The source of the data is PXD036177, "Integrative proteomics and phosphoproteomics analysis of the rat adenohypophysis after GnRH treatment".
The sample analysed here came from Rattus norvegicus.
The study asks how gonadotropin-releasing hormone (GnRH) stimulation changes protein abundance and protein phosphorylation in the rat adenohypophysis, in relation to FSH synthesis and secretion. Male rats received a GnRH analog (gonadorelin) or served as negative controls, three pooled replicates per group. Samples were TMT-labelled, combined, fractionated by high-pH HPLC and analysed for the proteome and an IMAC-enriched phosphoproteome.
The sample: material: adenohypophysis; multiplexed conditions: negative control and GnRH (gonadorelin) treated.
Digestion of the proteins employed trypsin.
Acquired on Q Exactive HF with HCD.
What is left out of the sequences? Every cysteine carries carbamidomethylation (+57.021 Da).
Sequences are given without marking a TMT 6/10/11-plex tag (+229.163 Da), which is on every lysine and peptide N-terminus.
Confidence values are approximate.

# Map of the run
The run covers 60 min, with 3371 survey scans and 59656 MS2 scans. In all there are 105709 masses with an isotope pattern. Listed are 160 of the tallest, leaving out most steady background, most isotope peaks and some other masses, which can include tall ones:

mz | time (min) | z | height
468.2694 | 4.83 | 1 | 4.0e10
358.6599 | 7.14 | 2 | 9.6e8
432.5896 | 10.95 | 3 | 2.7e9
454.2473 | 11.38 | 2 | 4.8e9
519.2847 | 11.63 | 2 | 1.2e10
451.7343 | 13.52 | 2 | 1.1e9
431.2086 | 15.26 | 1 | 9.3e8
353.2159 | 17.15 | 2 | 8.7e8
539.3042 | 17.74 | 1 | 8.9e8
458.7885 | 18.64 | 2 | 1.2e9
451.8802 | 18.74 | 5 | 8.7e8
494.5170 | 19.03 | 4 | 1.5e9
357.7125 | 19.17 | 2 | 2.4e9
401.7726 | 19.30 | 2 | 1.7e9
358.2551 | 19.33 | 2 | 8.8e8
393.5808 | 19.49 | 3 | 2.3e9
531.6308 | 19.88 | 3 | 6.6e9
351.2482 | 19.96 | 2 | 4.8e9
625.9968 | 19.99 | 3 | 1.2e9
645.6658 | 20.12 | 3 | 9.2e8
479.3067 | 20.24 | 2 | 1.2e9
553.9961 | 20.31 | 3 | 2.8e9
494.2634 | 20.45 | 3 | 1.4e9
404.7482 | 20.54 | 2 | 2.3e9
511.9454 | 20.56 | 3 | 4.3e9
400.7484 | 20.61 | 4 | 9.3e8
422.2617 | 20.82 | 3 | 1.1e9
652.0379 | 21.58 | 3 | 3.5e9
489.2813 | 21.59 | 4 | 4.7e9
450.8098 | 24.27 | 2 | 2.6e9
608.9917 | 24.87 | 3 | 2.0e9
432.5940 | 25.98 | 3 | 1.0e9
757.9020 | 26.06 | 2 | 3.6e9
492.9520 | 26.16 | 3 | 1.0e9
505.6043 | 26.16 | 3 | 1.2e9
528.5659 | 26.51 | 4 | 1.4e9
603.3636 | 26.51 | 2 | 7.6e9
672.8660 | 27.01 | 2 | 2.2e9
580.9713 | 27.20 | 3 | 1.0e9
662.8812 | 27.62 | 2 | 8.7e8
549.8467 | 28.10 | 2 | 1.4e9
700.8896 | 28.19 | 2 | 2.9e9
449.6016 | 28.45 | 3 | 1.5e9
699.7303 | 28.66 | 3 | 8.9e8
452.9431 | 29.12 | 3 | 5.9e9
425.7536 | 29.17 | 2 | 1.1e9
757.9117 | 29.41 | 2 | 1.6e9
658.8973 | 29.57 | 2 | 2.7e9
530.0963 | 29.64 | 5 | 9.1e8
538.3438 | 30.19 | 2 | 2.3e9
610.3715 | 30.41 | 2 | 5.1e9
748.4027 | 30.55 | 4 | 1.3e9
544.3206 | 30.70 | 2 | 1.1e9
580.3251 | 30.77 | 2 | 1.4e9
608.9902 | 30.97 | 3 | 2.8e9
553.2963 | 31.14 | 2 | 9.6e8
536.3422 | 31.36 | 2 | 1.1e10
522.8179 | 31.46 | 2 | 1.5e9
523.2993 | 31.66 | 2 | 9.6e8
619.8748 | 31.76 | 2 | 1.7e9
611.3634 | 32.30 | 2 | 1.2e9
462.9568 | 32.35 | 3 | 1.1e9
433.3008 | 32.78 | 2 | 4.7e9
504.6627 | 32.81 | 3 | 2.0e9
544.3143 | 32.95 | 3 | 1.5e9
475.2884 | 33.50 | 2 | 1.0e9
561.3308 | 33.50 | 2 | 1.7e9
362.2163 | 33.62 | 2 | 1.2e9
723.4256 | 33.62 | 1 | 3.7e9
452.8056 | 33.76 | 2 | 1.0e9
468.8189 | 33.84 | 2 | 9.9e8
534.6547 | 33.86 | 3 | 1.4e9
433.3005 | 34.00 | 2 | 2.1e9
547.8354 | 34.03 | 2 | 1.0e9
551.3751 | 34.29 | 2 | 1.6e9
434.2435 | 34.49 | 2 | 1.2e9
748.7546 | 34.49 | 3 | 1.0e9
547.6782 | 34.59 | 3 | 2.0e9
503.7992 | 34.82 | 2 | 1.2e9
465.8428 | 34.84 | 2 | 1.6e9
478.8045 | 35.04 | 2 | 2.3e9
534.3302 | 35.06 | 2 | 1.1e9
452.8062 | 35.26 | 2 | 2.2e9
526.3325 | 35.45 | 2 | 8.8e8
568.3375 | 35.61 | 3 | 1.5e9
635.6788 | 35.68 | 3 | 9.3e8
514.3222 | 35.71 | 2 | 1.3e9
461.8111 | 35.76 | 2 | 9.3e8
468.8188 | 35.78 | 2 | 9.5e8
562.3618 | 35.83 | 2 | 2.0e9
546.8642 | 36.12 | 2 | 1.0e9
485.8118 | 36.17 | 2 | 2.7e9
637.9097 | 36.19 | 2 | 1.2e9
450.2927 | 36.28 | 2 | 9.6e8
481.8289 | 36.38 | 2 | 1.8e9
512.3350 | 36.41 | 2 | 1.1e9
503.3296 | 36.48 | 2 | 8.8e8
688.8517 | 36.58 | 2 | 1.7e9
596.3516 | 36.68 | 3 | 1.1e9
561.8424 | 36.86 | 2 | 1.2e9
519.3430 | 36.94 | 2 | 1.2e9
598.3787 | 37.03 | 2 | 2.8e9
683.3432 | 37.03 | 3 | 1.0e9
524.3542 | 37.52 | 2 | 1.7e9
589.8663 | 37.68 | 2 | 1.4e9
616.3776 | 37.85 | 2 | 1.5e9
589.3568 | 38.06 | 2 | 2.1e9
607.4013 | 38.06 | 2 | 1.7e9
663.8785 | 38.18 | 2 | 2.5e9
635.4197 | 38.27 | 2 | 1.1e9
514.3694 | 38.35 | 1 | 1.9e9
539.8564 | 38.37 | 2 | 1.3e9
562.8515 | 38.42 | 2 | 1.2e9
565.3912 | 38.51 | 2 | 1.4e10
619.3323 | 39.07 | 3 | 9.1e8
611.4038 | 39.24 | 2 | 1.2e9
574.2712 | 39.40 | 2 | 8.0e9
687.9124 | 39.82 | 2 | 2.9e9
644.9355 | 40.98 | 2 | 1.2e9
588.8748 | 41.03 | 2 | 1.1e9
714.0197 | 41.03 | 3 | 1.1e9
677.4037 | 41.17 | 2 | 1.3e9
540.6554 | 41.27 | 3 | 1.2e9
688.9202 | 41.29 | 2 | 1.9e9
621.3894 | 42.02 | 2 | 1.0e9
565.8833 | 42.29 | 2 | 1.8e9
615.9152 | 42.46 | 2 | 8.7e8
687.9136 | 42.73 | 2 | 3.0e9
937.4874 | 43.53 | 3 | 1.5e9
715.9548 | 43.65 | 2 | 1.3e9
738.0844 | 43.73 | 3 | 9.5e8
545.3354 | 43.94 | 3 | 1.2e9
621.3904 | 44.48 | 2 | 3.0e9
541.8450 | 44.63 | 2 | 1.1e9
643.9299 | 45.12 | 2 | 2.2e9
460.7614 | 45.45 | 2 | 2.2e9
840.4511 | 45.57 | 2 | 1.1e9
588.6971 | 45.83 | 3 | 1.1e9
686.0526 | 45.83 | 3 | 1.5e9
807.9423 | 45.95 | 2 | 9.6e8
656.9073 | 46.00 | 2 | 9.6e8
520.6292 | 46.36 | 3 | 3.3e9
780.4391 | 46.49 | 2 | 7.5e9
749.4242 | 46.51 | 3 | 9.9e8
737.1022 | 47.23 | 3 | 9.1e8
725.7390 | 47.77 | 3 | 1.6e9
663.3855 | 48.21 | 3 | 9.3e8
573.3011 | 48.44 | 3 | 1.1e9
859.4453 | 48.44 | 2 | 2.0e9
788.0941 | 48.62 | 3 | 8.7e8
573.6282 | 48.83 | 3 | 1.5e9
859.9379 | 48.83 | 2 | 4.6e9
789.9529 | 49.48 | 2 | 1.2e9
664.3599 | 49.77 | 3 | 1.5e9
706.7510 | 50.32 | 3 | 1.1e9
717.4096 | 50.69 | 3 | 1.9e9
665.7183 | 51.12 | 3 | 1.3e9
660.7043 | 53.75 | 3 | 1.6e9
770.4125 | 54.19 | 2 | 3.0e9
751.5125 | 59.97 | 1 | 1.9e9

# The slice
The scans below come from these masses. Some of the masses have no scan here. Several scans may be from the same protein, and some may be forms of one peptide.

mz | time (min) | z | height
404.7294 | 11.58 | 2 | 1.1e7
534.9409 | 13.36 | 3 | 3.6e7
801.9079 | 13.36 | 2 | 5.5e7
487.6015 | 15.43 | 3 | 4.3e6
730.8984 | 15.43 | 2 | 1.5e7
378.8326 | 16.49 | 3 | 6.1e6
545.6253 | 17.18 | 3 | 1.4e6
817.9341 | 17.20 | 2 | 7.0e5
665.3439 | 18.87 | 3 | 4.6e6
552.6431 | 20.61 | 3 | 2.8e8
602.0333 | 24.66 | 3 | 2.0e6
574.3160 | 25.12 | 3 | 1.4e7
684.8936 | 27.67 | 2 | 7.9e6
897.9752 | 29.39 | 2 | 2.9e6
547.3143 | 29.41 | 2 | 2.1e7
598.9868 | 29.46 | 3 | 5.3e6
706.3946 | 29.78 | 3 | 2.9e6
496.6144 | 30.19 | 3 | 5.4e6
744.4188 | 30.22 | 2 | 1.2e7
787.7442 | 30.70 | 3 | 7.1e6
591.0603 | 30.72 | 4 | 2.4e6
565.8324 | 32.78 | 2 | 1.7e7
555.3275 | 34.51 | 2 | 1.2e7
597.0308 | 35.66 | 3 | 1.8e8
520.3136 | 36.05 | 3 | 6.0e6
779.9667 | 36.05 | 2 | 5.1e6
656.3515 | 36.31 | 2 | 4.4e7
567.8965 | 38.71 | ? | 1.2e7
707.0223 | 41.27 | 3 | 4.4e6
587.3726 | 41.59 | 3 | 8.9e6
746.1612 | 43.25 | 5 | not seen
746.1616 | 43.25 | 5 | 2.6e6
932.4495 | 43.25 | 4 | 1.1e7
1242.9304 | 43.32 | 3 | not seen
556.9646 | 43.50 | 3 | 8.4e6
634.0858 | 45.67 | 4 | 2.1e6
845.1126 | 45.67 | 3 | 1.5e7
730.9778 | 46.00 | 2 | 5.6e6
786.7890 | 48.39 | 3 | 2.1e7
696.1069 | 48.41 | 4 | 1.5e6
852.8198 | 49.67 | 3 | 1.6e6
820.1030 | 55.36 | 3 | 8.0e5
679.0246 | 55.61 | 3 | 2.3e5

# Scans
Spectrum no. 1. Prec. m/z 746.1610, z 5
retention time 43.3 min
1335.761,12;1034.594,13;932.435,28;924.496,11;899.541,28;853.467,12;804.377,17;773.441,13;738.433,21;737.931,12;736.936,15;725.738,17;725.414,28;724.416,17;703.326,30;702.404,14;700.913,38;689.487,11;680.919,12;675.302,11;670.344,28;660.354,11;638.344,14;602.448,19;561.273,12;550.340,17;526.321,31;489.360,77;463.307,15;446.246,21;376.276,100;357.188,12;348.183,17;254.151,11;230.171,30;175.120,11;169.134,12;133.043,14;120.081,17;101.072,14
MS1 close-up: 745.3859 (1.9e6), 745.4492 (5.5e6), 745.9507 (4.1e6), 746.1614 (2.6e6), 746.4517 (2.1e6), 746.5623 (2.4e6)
Peak assignments:
y1	376.276
y2	489.360
y3	602.448
y7	1034.594
y11²⁺	700.913
b2	446.246
b4	703.326
b5	804.377
b6	932.435
int PVG	254.151
Q immonium	101.072
C(cam) immonium	133.043
intact tag	230.171
Putative IDs:
1. ESPCTQSQDSCSLQASDSEPVGLCQGSLIK | 0.90
Protein: Fetuin-B (Fetub, Q9QX79)

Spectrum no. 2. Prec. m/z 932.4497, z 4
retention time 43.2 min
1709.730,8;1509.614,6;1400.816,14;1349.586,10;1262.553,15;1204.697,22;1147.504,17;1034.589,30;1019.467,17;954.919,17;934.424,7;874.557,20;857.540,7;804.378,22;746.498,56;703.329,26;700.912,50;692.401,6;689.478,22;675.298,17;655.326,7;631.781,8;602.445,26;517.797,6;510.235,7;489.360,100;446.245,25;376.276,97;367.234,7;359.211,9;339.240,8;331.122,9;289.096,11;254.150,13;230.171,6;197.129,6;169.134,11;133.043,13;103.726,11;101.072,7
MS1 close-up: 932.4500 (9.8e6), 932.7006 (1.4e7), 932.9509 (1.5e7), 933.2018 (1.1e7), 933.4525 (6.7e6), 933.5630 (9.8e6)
The same neutral mass as scan 1, at another charge and at about the same time. Shared peaks include that scan's b2, b4, b5, y1, y2, y3, y7 and y11²⁺.
Peak assignments:
y1	376.276
y2	489.360
y3	602.445
y4	689.478
y5	746.498
y6	874.557
y7	1034.589
y7²⁺	517.797
y9	1204.697
y11	1400.816
y11²⁺	700.912
b1	359.211
b2	446.245
b4	703.329
b5	804.378
b7	1019.467
b9	1262.553
b10	1349.586
b11	1509.614
b13	1709.730
y11-NH3²⁺	692.401
int PV-CO	169.134
int PV	197.129
int PVG	254.150
int CQ	289.096
int SQD	331.122
int PVGL	367.234
int PVGLCQ	655.326
Q immonium	101.072
C(cam) immonium	133.043
intact tag	230.171
Putative IDs:
1. ESPCTQSQDSCSLQASDSEPVGLCQGSLIK | 0.99
Protein: Fetuin-B (Fetub, Q9QX79)

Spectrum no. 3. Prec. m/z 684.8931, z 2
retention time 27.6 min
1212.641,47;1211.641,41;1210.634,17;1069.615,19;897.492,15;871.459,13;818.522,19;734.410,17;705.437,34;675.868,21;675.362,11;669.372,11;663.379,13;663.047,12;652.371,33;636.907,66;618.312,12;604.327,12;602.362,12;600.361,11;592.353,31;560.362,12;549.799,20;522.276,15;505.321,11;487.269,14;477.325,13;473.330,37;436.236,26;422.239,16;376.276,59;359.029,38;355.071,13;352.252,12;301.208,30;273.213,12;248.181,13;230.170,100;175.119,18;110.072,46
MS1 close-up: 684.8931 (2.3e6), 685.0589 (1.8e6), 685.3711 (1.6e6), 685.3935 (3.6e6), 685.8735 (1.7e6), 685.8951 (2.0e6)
Peak assignments:
y1	376.276
y2	477.325
b3	487.269
b4	600.361
intact tag	230.170
Putative IDs:
1. GAELYETK | 0.90
Protein: Fibronectin type III domain containing 7 (Fndc7, D3ZJV4)
Looks chimeric with: VYQNHVQHLISEK [z=3] - y2 505.321, y3 592.353, y4 705.437, y5 818.522, b5 871.459

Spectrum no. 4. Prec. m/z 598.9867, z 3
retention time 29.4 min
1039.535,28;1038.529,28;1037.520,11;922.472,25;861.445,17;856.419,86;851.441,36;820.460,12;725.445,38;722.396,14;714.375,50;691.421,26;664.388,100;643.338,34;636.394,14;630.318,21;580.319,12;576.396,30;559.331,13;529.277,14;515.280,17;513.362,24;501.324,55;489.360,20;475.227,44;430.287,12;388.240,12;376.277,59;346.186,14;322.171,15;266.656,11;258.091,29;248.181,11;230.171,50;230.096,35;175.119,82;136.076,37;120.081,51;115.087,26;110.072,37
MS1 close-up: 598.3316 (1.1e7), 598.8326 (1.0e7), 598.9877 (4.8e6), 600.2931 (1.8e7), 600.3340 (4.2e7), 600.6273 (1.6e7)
Peak assignments:
y1	376.277
y2	489.360
y3	576.396
y4	691.421
y5	820.460
b3	515.280
b4	643.338
b5	714.375
b6	861.445
F immonium	120.081
intact tag	230.171
Putative IDs:
1. NGNQAFNEDSLK | 0.99
Protein: Late endosomal/lysosomal adaptor, MAPK and MTOR activator 2 (Lamtor2, A0A1B0GWT7)

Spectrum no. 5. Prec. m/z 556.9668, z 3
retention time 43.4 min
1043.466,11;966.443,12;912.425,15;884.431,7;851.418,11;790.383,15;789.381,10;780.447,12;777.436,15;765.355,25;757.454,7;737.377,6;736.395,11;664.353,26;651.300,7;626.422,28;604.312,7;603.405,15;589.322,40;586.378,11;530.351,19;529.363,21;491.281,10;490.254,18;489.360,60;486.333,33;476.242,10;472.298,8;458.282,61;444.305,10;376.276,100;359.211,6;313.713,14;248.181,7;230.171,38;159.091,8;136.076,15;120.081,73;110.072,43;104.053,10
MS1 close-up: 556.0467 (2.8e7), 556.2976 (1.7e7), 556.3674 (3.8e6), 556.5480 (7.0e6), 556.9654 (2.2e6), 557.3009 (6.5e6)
Peak assignments:
y1	376.276
y2	489.360
y3	626.422
y3²⁺	313.713
y4	757.454
b3	491.281
b5	765.355
b6	912.425
b7	1043.466
a6	884.431
M immonium	104.053
H immonium	110.072
F immonium	120.081
intact tag	230.171
Putative IDs:
1. GGFCNFMHLK | 0.99
Protein: U2 small nuclear RNA auxiliary factor 1 (U2af1, A0A8I5ZV21)

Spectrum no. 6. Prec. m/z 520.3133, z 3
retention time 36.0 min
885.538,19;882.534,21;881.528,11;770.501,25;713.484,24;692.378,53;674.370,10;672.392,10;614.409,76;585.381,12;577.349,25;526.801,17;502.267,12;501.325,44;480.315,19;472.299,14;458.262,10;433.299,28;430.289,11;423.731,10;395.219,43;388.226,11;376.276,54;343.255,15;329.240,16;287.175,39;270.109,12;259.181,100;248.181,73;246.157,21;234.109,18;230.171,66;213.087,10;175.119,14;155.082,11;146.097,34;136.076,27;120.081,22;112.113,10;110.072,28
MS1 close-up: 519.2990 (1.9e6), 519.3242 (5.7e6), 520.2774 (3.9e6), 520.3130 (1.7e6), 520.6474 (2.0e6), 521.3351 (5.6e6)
Peak assignments:
y1	376.276
y2	433.299
y4	577.349
y5	692.378
y6²⁺	395.219
y7²⁺	423.731
b1	329.240
b2	430.289
b3	501.325
b4	614.409
b5	713.484
b6	770.501
y5-H2O	674.370
int GPN(+0.98)	270.109
intact tag	230.171
Putative IDs:
1. VTALVGPN(+0.98)GSGK | 0.99
Protein: Antigen peptide transporter 1 (Tap1, P36370) (or a close relative)

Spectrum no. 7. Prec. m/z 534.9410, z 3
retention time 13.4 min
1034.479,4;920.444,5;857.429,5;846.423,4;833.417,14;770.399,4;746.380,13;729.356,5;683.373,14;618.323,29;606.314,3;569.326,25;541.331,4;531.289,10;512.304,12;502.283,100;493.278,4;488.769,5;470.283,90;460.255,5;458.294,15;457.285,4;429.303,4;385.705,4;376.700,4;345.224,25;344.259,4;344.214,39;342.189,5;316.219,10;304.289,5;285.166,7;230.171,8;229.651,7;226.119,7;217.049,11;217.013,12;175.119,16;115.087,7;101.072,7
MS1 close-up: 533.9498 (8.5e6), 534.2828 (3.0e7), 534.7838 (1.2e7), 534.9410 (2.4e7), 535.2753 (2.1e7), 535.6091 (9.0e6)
Peak assignments:
y1	175.119
y3	345.224
y4	460.255
y5	531.289
y6	618.323
y7	746.380
y8	833.417
y9	920.444
y10	1034.479
b1	344.214
b3	569.326
b4	683.373
b5	770.399
b6	857.429
y7-NH3	729.356
a1	316.219
a3	541.331
int PQ	226.119
Q immonium	101.072
intact tag	230.171
Putative IDs:
1. NPQNSSQSADGLR | 0.99
Protein: U2 small nuclear RNA auxiliary factor 1 (U2af1, A0A8I5ZV21)

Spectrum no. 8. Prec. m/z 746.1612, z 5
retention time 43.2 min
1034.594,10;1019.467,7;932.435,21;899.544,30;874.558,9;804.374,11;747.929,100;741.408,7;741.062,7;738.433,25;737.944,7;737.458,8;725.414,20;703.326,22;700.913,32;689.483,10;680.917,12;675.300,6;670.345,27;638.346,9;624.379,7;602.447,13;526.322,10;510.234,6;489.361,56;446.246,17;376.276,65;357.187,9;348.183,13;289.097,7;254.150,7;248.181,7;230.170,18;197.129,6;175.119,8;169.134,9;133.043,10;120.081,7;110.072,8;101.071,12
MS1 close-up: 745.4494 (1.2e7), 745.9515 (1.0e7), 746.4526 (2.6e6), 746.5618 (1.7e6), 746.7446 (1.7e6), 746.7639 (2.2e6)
The same neutral mass as scan 2, at another charge and at about the same time. The peaks in common include scan 2's b7, y1, y2, y3, y4, y6, y7 and y11²⁺.
Peak assignments:
y1	376.276
y2	489.361
y3	602.447
y4	689.483
y6	874.558
y7	1034.594
y11²⁺	700.913
b2	446.246
b4	703.326
b5	804.374
b6	932.435
b7	1019.467
int PV-CO	169.134
int PV	197.129
int PVG	254.150
int CQ	289.097
Q immonium	101.071
C(cam) immonium	133.043
intact tag	230.170
Putative IDs:
1. ESPCTQSQDSCSLQASDSEPVGLCQGSLIK | 0.90
Protein: Fetuin-B (Fetub, Q9QX79)

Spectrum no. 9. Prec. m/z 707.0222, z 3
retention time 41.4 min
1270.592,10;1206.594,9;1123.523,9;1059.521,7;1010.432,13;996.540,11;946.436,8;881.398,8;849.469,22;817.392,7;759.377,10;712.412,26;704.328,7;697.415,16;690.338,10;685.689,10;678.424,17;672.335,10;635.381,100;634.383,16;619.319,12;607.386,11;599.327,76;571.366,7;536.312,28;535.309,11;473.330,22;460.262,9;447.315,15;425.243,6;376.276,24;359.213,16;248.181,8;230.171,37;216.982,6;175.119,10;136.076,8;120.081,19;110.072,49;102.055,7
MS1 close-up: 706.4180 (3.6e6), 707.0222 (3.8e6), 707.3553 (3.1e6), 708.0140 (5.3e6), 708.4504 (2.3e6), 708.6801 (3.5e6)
Peak assignments:
y1	175.119
y5	599.327
y6	712.412
y7	849.469
y7²⁺	425.243
y8	996.540
b1	359.213
b5	881.398
b6	1010.432
b7	1123.523
b8	1270.592
b9²⁺	704.328
b5-CH4SO	817.392
b6-CH4SO	946.436
b7-CH4SO	1059.521
b8-CH4SO	1206.594
prec-CH4SO³⁺	685.689
E immonium	102.055
H immonium	110.072
F immonium	120.081
Y immonium	136.076
intact tag	230.171
Putative IDs:
1. EPYM(+15.99)DEIFHLPQAQR | 0.99
Protein: Dol-P-Glc:Glc(2)Man(9)GlcNAc(2)-PP-Dol alpha-1,2-glucosyltransferase (Alg10b, O88788)

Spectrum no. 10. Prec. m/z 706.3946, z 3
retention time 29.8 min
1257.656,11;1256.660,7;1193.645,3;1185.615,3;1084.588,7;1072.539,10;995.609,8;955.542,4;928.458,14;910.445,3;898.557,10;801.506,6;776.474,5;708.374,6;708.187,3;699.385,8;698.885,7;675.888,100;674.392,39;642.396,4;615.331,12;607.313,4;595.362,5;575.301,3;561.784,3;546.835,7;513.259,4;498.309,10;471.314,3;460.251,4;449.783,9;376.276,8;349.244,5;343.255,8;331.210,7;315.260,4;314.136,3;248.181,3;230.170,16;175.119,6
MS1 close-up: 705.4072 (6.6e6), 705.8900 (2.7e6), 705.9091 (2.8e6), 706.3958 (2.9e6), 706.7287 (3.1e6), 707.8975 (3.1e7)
Peak assignments:
y1	376.276
y5	801.506
y6	898.557
y6²⁺	449.783
y7	995.609
y7²⁺	498.309
y8²⁺	546.835
y9²⁺	595.362
b3	615.331
b6	928.458
b6-H2O	910.445
int PTD	314.136
intact tag	230.170
Putative IDs:
1. EQQPTDPPPPPTNLK | 0.99
Protein: pre-rRNA 2'-O-ribose RNA methyltransferase FTSJ3 (Ftsj3, Q5RJT2)

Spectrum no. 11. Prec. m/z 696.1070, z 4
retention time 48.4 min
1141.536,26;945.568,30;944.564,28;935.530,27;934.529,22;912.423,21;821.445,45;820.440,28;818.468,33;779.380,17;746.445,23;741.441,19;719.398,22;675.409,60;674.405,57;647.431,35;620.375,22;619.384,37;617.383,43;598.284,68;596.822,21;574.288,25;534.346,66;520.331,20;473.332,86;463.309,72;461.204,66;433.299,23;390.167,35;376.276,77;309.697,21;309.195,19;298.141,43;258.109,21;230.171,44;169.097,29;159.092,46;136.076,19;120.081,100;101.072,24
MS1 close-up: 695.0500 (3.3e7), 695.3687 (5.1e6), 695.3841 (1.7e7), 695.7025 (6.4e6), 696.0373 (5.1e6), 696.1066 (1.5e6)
Peak assignments:
b5	741.441
F immonium	120.081
intact tag	230.171
Putative IDs:
1. LPVDSVFNKFEDEDSDDVPR | 0.60
2. anything else | 0.40
Protein: RNA-binding protein 25 (Rbm25, A0A8I6GMR5), if the peptide is right

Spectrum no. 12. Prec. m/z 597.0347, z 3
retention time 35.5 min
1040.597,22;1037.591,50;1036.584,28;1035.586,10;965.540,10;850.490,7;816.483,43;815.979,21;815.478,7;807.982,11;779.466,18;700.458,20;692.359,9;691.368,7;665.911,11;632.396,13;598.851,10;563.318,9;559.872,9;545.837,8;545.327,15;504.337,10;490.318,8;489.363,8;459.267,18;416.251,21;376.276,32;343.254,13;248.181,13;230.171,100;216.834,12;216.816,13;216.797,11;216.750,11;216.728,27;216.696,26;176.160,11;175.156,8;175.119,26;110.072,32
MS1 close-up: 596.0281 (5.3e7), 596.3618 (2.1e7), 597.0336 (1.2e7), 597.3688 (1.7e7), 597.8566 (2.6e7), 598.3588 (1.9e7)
Peak assignments:
y1	376.276
y2	490.318
y4	700.458
b1	343.254
b5²⁺	545.327
intact tag	230.171
Putative IDs:
1. LEEMKPLNK | 0.75
2. anything else | 0.25
Protein: Antigen peptide transporter 1 (Tap1, P36370), if the peptide is right

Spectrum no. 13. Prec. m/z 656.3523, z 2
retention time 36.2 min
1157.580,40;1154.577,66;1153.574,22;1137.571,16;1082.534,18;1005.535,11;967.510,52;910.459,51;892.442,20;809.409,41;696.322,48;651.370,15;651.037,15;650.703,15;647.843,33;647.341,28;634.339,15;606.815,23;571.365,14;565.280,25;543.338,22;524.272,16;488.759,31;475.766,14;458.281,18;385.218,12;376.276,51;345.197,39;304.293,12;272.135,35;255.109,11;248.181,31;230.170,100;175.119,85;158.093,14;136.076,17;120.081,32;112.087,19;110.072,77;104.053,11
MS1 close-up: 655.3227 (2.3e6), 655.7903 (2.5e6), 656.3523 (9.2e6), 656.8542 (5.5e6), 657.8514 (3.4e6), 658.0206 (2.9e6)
Peak assignments:
y1	175.119
y8	967.510
b1	345.197
b3	565.280
b4	696.322
b5	809.409
b6	910.459
b8	1137.571
y1-NH3	158.093
y2-NH3	272.135
y3-NH3	385.218
b6-H2O	892.442
b7-H2O	1005.535
prec-H2O²⁺	647.341
prec-NH3²⁺	647.843
M immonium	104.053
R-NH3 immonium	112.087
Y immonium	136.076
intact tag	230.170
Putative IDs:
1. DGYMLTLNR | 0.99
Protein: Fetuin-B (Fetub, Q9QX79)

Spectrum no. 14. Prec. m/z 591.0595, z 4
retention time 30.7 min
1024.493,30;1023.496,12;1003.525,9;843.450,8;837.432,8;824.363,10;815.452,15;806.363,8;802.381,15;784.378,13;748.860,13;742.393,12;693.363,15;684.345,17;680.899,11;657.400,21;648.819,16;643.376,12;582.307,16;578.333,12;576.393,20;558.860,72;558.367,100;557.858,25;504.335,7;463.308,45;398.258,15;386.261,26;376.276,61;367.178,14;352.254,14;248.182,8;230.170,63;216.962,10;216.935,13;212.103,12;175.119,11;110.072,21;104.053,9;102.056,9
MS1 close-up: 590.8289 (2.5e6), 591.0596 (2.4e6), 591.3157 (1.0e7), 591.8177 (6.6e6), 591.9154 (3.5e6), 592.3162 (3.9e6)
Peak assignments:
y1	376.276
y2	463.308
y3	576.393
b10²⁺	648.819
b11²⁺	684.345
b12²⁺	748.860
b13²⁺	784.378
b9-H2O²⁺	582.307
E immonium	102.056
M immonium	104.053
H immonium	110.072
intact tag	230.170
Putative IDs:
1. LVHQNSASDDAEASMISK | 0.90
Protein: Cullin-1 (Cul1, B1WBY1)

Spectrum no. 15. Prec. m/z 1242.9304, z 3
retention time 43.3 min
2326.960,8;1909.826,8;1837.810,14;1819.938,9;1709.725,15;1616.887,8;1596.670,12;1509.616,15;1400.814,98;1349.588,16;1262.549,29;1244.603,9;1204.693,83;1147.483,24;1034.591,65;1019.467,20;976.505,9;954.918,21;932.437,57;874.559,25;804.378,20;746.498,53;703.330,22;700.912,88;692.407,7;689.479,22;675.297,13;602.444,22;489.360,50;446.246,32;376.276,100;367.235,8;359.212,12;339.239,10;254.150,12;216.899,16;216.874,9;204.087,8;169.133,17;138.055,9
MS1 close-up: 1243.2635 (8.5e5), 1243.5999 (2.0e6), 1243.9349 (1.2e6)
The same neutral mass as scan 8, at another charge and at about the same time. Shared peaks include that scan's b7, y1, y2, y3, y4, y6, y7 and y11²⁺.
Peak assignments:
y1	376.276
y2	489.360
y3	602.444
y4	689.479
y5	746.498
y6	874.559
y7	1034.591
y9	1204.693
y11	1400.814
y11²⁺	700.912
y13	1616.887
b1	359.212
b2	446.246
b4	703.330
b5	804.378
b6	932.437
b7	1019.467
b9	1262.549
b10	1349.588
b11	1509.616
b13	1709.725
b19	2326.960
int PVG	254.150
int PVGL	367.235
Putative IDs:
1. ESPCTQSQDSCSLQASDSEPVGLCQGSLIK | 0.99
Protein: Fetuin-B (Fetub, Q9QX79)

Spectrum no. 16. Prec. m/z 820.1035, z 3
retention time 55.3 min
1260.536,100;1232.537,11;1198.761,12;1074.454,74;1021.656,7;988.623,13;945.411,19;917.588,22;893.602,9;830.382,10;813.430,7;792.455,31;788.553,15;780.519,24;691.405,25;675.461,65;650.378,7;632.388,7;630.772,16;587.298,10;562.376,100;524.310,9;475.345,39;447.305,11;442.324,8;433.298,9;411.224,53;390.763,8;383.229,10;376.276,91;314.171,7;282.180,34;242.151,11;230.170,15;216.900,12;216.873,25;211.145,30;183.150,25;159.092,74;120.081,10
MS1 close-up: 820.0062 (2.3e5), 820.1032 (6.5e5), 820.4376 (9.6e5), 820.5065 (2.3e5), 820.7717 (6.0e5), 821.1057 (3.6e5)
Peak assignments:
y1	376.276
y2	475.345
y3	562.376
y4	675.461
y6	917.588
y7	988.623
y9	1198.761
b3	587.298
b5	830.382
b6	945.411
b7	1074.454
b8	1260.536
a8	1232.537
int PL-CO	183.150
int PL	211.145
int PLA	282.180
int LAE	314.171
int PLAE	411.224
int PLAEI	524.310
W immonium	159.092
intact tag	230.170
Putative IDs:
1. NQDNEDEWPLAEILSVK | 0.99
Protein: Histone acetyltransferase KAT5 (Kat5, Q99MK2)

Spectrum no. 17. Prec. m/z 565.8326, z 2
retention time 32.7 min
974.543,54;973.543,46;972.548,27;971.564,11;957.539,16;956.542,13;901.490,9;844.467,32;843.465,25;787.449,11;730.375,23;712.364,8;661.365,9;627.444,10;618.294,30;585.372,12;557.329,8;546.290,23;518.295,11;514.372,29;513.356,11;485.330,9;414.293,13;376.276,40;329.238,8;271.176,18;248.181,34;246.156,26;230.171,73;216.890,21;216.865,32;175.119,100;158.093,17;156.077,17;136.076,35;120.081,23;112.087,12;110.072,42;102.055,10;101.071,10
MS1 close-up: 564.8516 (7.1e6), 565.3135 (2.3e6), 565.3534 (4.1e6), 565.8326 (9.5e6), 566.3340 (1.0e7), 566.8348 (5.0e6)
Peak assignments:
y1	175.119
y5	585.372
y7	844.467
b3	546.290
b5	730.375
b6	843.465
b7	956.542
y1-NH3	158.093
y2-NH3	271.176
b5-H2O	712.364
a3	518.295
R-NH3 immonium	112.087
intact tag	230.171
Putative IDs:
1. GCVPSLIR | 0.99
Protein: Thioredoxin reductase 2, mitochondrial (Txnrd2, Q9Z0J5)

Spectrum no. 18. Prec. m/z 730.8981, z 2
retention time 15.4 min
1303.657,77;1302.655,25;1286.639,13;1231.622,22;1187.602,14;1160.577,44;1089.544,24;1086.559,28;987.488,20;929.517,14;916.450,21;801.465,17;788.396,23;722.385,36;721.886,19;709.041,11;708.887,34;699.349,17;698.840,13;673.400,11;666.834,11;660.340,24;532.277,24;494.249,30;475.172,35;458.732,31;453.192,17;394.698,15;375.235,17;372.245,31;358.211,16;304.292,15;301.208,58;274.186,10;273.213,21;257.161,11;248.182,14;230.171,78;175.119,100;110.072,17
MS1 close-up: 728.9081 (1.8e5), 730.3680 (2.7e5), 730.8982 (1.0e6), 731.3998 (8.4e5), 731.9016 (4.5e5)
Peak assignments:
y1	175.119
y2	274.186
y3	375.235
y6	673.400
y7	801.465
y8	929.517
y9	1089.544
y10	1160.577
b1	301.208
b2	372.245
b3	532.277
b4	660.340
b5	788.396
b6	916.450
b7	987.488
b8	1086.559
b9	1187.602
y2-NH3	257.161
y3-NH3	358.211
a1	273.213
prec-H2O²⁺	721.886
prec-NH3²⁺	722.385
intact tag	230.171
Putative IDs:
1. AACQQQAVTVR | 0.99
Protein: PAXX, non-homologous end joining factor (Paxx, A0A0G2QC22)

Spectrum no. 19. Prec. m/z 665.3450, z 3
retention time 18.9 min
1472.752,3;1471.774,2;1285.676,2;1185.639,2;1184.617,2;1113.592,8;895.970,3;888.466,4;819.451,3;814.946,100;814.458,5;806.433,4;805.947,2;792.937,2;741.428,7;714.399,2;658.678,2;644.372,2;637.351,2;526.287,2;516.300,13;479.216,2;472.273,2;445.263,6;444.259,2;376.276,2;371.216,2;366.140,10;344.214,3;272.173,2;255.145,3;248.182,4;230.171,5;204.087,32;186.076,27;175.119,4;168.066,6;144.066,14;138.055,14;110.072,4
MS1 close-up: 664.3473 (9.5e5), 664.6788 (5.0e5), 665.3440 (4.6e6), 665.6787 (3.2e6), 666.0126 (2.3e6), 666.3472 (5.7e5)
Peak assignments:
y1	175.119
y2	272.173
y4	444.259
y6	644.372
y7	741.428
y7²⁺	371.216
y11	1113.592
y12	1184.617
y13	1285.676
b1	344.214
b2	445.263
b3	516.300
b5	714.399
b7	888.466
b10	1185.639
y2-NH3	255.145
ox HexNAc fragment	138.055
ox HexNAc fragment	144.066
ox HexNAc-2H2O	168.066
ox HexNAc-H2O	186.076
ox HexNAc	204.087
ox HexHexNAc	366.140
Y0²⁺	814.946
intact tag	230.171
Putative IDs:
1. NTAPTSSPSITAPR with O-linked sugar of composition HexNAc1Hex1 (+365.132 Da) (unlocalised) | 0.90
Protein: Fetuin-B (Fetub, Q9QX79)

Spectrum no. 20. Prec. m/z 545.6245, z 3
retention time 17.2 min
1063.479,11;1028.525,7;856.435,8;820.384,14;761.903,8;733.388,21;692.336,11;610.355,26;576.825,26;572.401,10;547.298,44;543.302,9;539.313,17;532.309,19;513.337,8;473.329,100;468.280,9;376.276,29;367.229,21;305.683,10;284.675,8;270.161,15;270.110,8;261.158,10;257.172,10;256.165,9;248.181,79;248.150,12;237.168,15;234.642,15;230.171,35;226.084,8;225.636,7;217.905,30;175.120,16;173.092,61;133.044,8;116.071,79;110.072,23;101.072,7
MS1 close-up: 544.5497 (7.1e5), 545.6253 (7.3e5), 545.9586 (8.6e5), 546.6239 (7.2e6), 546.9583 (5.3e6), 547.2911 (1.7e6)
Peak assignments:
y1	376.276
y2	473.329
y2²⁺	237.168
y3	572.401
b5	820.384
b7	1063.479
Q immonium	101.072
C(cam) immonium	133.044
intact tag	230.171
Putative IDs:
1. SSQCQNEVPK | 0.99
Protein: pre-rRNA 2'-O-ribose RNA methyltransferase FTSJ3 (Ftsj3, Q5RJT2)

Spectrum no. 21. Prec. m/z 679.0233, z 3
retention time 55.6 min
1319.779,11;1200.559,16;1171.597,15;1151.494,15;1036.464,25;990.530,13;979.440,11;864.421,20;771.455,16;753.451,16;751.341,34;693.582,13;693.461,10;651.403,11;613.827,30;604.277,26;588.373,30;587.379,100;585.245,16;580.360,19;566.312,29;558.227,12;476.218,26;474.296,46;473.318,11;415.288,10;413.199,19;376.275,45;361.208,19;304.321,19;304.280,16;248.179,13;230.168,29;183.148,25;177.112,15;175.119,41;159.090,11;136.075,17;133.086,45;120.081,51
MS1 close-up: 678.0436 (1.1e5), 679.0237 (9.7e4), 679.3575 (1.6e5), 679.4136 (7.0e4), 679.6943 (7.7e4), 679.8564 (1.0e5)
Peak assignments:
y1	175.119
y3	476.218
y4	604.277
y5	751.341
y6	864.421
y7	979.440
y8	1036.464
y9	1151.494
b1	361.208
b2	474.296
b3	587.379
b5	771.455
b9	1171.597
b5-H2O	753.451
int PSLD	413.199
int PSLDGD	585.245
F immonium	120.081
W immonium	159.090
intact tag	230.168
Putative IDs:
1. MIIPSLDGDLFQWDR | 0.99
Protein: Eukaryotic translation initiation factor 2-alpha kinase 3 (Eif2ak3, Q9Z1Z1)

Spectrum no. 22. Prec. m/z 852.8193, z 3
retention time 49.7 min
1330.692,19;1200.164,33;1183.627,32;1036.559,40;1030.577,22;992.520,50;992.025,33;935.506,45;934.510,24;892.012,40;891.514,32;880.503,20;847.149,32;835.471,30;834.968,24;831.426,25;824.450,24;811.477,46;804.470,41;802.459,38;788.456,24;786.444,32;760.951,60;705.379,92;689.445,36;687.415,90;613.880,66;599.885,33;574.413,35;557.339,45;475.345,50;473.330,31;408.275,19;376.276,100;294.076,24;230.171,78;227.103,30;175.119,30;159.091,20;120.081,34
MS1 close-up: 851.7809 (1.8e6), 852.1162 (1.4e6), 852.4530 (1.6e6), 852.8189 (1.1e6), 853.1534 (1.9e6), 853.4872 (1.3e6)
Peak assignments:
y1	376.276
y2	475.345
y3	574.413
y4	689.445
y5	804.470
y6	935.506
y7	1036.559
y8	1183.627
y9	1330.692
b3²⁺	408.275
b6²⁺	557.339
b7²⁺	613.880
b8²⁺	687.415
b9²⁺	760.951
b10²⁺	811.477
b12²⁺	934.510
b13²⁺	992.025
b10-H2O²⁺	802.459
prec-NH3³⁺	847.149
F immonium	120.081
intact tag	230.171
b13²⁺ M+1	992.520
Putative IDs:
1. DLKPSNIFFTMDDVVK | 0.99
Protein: Eukaryotic translation initiation factor 2-alpha kinase 3 (Eif2ak3, Q9Z1Z1)

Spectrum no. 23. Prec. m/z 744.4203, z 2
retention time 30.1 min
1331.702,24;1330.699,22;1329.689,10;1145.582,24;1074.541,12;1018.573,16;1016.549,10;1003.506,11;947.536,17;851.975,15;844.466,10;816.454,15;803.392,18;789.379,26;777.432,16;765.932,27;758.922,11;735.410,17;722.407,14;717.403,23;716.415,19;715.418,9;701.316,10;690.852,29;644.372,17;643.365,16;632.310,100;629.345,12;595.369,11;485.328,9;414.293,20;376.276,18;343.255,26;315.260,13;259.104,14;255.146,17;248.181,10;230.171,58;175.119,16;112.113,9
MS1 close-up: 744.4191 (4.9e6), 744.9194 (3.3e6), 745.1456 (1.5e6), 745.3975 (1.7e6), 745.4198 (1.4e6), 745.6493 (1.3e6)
Peak assignments:
y1	175.119
y6	644.372
y9	1003.506
y10	1074.541
y11	1145.582
b1	343.255
b2	414.293
b3	485.328
b5	715.418
b6	844.466
b8	1016.549
y2-NH3	255.146
a1	315.260
prec-H2O²⁺	735.410
intact tag	230.171
Putative IDs:
1. LAATEETAISPR | 0.99
Protein: PAXX, non-homologous end joining factor (Paxx, A0A0G2QC22)

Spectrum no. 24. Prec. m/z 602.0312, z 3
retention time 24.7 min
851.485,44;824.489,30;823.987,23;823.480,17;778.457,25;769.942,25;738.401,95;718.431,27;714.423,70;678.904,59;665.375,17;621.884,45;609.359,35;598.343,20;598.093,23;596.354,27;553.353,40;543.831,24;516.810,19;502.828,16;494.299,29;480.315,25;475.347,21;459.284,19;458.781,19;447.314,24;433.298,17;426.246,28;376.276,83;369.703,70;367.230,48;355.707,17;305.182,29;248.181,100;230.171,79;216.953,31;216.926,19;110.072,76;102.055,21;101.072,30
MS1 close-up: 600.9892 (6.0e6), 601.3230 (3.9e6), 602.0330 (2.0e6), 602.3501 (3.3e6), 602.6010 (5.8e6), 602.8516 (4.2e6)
Peak assignments:
y1	376.276
y2	475.347
y4	718.431
b4²⁺	458.781
b5²⁺	494.299
b6²⁺	543.831
b8²⁺	665.375
prec-NH3³⁺	596.354
E immonium	102.055
intact tag	230.171
b4²⁺ M+1	459.284
Putative IDs:
1. KAEEAVNEVK | 0.99
Protein: RUNX1 partner transcriptional co-repressor 1 (Runx1t1, A0A0G2K0G0)

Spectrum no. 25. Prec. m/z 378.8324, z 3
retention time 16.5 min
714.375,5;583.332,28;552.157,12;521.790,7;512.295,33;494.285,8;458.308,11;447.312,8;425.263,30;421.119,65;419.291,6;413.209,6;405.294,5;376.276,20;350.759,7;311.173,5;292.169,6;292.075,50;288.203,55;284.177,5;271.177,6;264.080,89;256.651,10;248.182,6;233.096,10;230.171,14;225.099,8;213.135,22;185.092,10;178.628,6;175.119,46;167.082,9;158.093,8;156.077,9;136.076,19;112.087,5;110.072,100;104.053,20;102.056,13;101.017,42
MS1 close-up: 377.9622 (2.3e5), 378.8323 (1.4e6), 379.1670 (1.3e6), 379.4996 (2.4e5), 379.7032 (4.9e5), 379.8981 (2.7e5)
Peak assignments: none
Putative IDs: unknown

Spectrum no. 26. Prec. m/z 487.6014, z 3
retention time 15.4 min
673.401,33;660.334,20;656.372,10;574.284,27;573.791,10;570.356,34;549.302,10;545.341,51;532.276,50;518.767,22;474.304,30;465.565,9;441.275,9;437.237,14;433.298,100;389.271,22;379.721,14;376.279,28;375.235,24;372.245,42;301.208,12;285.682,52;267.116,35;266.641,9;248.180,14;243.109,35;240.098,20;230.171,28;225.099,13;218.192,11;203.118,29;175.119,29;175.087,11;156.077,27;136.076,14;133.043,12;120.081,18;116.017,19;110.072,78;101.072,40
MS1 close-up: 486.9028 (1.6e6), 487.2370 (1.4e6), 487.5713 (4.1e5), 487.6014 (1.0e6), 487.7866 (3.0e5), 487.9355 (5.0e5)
Same neutral mass as scan 18, in a different charge state and at about the same time. The peaks in common include scan 18's b1, b2, b3, b4, y1, y3 and y6.
Peak assignments:
y1	175.119
y3	375.235
y4	474.304
y5	545.341
y6	673.401
b1	301.208
b2	372.245
b3	532.276
b4	660.334
y6-NH3	656.372
Q immonium	101.072
C(cam) immonium	133.043
intact tag	230.171
Putative IDs:
1. AACQQQAVTVR | 0.99
Protein: PAXX, non-homologous end joining factor (Paxx, A0A0G2QC22)

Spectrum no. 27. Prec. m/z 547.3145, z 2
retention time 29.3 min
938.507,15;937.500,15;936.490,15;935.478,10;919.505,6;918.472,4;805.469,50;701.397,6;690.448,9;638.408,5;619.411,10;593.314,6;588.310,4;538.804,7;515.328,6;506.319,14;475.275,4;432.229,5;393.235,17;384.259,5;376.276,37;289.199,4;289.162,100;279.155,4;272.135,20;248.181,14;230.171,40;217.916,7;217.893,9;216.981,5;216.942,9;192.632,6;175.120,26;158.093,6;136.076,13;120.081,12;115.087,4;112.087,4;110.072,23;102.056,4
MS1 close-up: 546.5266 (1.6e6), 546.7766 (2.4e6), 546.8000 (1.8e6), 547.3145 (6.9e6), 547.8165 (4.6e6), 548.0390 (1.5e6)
Peak assignments:
y1	175.120
y2	289.162
y5	588.310
y6	701.397
b1	393.235
b2	506.319
b3	619.411
b4	690.448
b5	805.469
b6	919.505
y1-NH3	158.093
y2-NH3	272.135
prec-NH3²⁺	538.804
R-NH3 immonium	112.087
Y immonium	136.076
intact tag	230.171
Putative IDs:
1. YLLADNR | 0.99
Protein: Dol-P-Glc:Glc(2)Man(9)GlcNAc(2)-PP-Dol alpha-1,2-glucosyltransferase (Alg10b, O88788)

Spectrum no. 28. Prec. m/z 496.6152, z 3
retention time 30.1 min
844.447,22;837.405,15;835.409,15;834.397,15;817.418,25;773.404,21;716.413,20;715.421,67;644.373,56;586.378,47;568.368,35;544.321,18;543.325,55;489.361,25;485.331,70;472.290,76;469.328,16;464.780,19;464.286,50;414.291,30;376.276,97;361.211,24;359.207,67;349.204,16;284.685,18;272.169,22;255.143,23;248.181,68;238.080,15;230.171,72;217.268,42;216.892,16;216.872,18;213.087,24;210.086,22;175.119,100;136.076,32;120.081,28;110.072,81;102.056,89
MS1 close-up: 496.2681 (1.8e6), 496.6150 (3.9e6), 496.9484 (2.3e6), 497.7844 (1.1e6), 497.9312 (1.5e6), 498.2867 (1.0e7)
Same neutral mass as scan 23, at another charge and at about the same time. The peaks in common include scan 23's b2, b3, b5, b6, y1 and y6.
Peak assignments:
y1	175.119
y2	272.169
y3	359.207
y4	472.290
y5	543.325
y6	644.373
y7	773.404
b2	414.291
b3	485.331
b4	586.378
b5	715.421
b6	844.447
y2-NH3	255.143
b4-H2O	568.368
E immonium	102.056
intact tag	230.171
Putative IDs:
1. LAATEETAISPR | 0.99
Protein: PAXX, non-homologous end joining factor (Paxx, A0A0G2QC22)

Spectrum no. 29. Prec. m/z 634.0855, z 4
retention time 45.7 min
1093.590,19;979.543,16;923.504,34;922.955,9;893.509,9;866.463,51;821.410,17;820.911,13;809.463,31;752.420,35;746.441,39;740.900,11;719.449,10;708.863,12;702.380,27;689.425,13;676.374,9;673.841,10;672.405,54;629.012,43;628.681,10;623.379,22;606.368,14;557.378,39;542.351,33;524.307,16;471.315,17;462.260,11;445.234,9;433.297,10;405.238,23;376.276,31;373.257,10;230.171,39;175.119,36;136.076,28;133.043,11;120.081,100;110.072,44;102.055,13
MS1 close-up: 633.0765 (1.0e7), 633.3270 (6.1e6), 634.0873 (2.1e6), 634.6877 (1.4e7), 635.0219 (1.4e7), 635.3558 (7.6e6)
Peak assignments:
y1	175.119
y6	702.380
y9²⁺	676.374
y10²⁺	740.900
y11²⁺	820.911
y13²⁺	922.955
b2	471.315
b3	542.351
b4	689.425
b5	746.441
b6	893.509
E immonium	102.055
F immonium	120.081
C(cam) immonium	133.043
Y immonium	136.076
intact tag	230.171
y11²⁺ M+1	821.410
Putative IDs:
1. LQAFGFCEYKEPESTLR | 0.99
Protein: RNA-binding protein 25 (Rbm25, A0A8I6GMR5)
Looks chimeric with: FFVENLNHDAIVVR [z=3] - y3 373.257, b2 524.307, y5 557.378, b3 623.379, y6 672.405, b4 752.420, y7 809.463, b5 866.463, y8 923.504, b6 979.543, b7 1093.590

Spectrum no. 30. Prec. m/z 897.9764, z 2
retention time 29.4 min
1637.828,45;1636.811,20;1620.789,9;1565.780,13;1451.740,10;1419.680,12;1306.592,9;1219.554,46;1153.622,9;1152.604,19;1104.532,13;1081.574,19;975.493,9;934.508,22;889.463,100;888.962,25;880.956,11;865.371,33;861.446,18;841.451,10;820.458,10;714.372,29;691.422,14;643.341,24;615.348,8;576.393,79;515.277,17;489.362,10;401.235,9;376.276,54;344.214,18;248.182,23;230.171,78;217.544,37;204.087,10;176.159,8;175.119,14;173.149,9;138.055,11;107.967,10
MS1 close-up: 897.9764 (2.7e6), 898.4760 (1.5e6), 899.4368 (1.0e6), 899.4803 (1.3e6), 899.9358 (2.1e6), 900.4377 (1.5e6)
The same neutral mass as scan 4, in a different charge state and at about the same time. The peaks in common include scan 4's b4, b5, b6, y1, y2, y3, y4 and y5.
Peak assignments:
y1	376.276
y2	489.362
y3	576.393
y4	691.422
y5	820.458
y6	934.508
y7	1081.574
y8	1152.604
y11	1451.740
b1	344.214
b2	401.235
b3	515.277
b4	643.341
b5	714.372
b6	861.446
b7	975.493
b8	1104.532
b9	1219.554
b10	1306.592
b11	1419.680
a4	615.348
prec-H2O²⁺	888.962
prec-NH3²⁺	889.463
intact tag	230.171
Putative IDs:
1. NGNQAFNEDSLK | 0.99
Protein: Late endosomal/lysosomal adaptor, MAPK and MTOR activator 2 (Lamtor2, A0A1B0GWT7)

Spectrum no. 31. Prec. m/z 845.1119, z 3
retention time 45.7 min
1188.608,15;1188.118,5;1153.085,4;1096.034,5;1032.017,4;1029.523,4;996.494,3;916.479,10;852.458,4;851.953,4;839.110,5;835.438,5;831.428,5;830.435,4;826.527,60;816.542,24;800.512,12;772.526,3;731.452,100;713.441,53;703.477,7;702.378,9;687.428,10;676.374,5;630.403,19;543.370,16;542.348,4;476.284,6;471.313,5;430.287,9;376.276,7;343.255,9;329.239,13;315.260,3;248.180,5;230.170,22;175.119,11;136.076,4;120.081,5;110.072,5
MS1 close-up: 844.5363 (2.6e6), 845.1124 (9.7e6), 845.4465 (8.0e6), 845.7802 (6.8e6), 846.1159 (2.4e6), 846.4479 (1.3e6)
The same neutral mass as scan 29, in a different charge state and at about the same time. Shared peaks include scan 29's b2, b3, y1, y6 and y9²⁺.
Peak assignments:
y1	175.119
y4	476.284
y6	702.378
y7	831.428
y9²⁺	676.374
y14²⁺	996.494
y15²⁺	1032.017
y16²⁺	1096.034
b1	343.255
b2	471.313
b3	542.348
b10²⁺	851.953
b11²⁺	916.479
b13²⁺	1029.523
a1	315.260
prec-H2O³⁺	839.110
F immonium	120.081
Y immonium	136.076
intact tag	230.170
b10²⁺ M+1	852.458
Putative IDs:
1. LQAFGFCEYKEPESTLR | 0.99
Protein: RNA-binding protein 25 (Rbm25, A0A8I6GMR5)

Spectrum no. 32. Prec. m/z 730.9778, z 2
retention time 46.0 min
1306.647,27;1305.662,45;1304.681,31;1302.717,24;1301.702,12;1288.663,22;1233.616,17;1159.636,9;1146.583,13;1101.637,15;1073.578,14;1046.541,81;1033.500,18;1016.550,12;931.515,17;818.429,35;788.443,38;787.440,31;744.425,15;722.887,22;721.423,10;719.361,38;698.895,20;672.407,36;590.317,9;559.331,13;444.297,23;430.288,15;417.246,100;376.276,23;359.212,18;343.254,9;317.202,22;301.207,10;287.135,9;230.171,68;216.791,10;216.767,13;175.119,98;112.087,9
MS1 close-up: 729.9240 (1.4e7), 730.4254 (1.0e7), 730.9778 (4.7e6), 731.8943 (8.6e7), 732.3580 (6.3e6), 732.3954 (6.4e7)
Peak assignments:
y1	376.276
b1	343.254
b2	444.297
intact tag	230.171
Putative IDs:
1. ITSTLQVLK | 0.30
2. LTCRVIIK | 0.30
3. anything else | 0.40
Protein: PDZ domain-containing protein 8 (Pdzd8, D3ZXY2), if the peptide is right
Looks chimeric with: SICEVLDLER [z=2] - y1 175.119, y3 417.246, b2 430.288, b3 590.317, b4 719.361, y6 744.425, b5 818.429, b6 931.515, y8 1033.500, b7 1046.541, y9 1146.583, b9 1288.663

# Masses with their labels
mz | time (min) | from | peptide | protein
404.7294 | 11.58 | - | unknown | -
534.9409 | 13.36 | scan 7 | NPQNSSQSADGLR | U2af1
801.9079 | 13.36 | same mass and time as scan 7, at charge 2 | NPQNSSQSADGLR | U2af1
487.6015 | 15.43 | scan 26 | AACQQQAVTVR | Paxx
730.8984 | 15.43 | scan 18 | AACQQQAVTVR | Paxx
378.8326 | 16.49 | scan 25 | unknown | -
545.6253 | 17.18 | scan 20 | SSQCQNEVPK | Ftsj3
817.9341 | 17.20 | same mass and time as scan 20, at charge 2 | SSQCQNEVPK | Ftsj3
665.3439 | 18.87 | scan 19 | NTAPTSSPSITAPR with O-linked sugar of composition HexNAc1Hex1 (+365.132 Da); the site is not settled | Fetub
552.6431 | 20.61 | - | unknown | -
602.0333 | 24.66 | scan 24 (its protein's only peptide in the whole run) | KAEEAVNEVK | Runx1t1 (rests on one peptide)
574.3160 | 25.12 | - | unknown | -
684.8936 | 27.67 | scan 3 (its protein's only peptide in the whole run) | GAELYETK | Fndc7 (rests on one peptide)
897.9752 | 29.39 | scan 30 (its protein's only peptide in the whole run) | NGNQAFNEDSLK | Lamtor2 (rests on one peptide)
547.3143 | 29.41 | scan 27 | YLLADNR | Alg10b
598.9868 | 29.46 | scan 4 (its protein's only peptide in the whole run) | NGNQAFNEDSLK | Lamtor2 (rests on one peptide)
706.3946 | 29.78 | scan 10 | EQQPTDPPPPPTNLK | Ftsj3
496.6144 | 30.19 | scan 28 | LAATEETAISPR | Paxx
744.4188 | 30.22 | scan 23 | LAATEETAISPR | Paxx
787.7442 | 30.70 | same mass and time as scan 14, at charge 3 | LVHQNSASDDAEASMISK | Cul1
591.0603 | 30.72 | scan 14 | LVHQNSASDDAEASMISK | Cul1
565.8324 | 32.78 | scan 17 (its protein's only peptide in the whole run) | GCVPSLIR | Txnrd2 (rests on one peptide)
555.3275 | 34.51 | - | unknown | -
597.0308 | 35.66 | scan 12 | LEEMKPLNK (uncertain) | Tap1, if the peptide is right
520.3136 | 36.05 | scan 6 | VTALVGPN(+0.98)GSGK | Tap1 (or a close relative)
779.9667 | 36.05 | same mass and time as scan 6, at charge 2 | VTALVGPN(+0.98)GSGK | Tap1 (or a close relative)
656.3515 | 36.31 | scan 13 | DGYMLTLNR | Fetub
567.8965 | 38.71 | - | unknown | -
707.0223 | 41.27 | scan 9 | EPYM(+15.99)DEIFHLPQAQR | Alg10b
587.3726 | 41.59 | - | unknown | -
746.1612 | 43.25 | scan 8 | ESPCTQSQDSCSLQASDSEPVGLCQGSLIK | Fetub
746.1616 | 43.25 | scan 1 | ESPCTQSQDSCSLQASDSEPVGLCQGSLIK | Fetub
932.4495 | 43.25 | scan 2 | ESPCTQSQDSCSLQASDSEPVGLCQGSLIK | Fetub
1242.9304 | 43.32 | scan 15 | ESPCTQSQDSCSLQASDSEPVGLCQGSLIK | Fetub
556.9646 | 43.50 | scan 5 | GGFCNFMHLK | U2af1
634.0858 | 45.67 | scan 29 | LQAFGFCEYKEPESTLR | Rbm25
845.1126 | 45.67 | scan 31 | LQAFGFCEYKEPESTLR | Rbm25
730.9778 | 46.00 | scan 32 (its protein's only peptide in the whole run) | ITSTLQVLK (only a guess) | Pdzd8, if the peptide is right (rests on one peptide)
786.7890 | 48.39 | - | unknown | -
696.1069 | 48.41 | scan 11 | LPVDSVFNKFEDEDSDDVPR (uncertain) | Rbm25, if the peptide is right
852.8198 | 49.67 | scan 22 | DLKPSNIFFTMDDVVK | Eif2ak3
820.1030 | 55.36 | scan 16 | NQDNEDEWPLAEILSVK | Kat5
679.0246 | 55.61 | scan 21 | MIIPSLDGDLFQWDR | Eif2ak3

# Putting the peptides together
- Scans 1, 2, 8, 13, 15 and 19: 3 peptides of Fetuin-B (Fetub, Q9QX79). These scans cover residues 61-69, 214-243 and 288-301 of its 378 residues.
- Scans 5 and 7: 2 peptides of U2 small nuclear RNA auxiliary factor 1 (U2af1, A0A8I5ZV21). These scans cover residues 55-67 and 167-176 of its 240 residues.
- Scans 9 and 27: 2 peptides of Dol-P-Glc:Glc(2)Man(9)GlcNAc(2)-PP-Dol alpha-1,2-glucosyltransferase (Alg10b, O88788). These scans cover residues 33-47 and 347-353 of its 474 residues.
- Scans 10 and 20: 2 peptides of pre-rRNA 2'-O-ribose RNA methyltransferase FTSJ3 (Ftsj3, Q5RJT2). These scans cover residues 556-570 and 575-584 of its 829 residues.
- Scans 18, 23, 26 and 28: 2 peptides of PAXX, non-homologous end joining factor (Paxx, A0A0G2QC22). These scans cover residues 100-110 and 161-172 of its 225 residues.
- Scans 21 and 22: 2 peptides of Eukaryotic translation initiation factor 2-alpha kinase 3 (Eif2ak3, Q9Z1Z1). These scans cover residues 147-161 and 929-944 of its 1108 residues.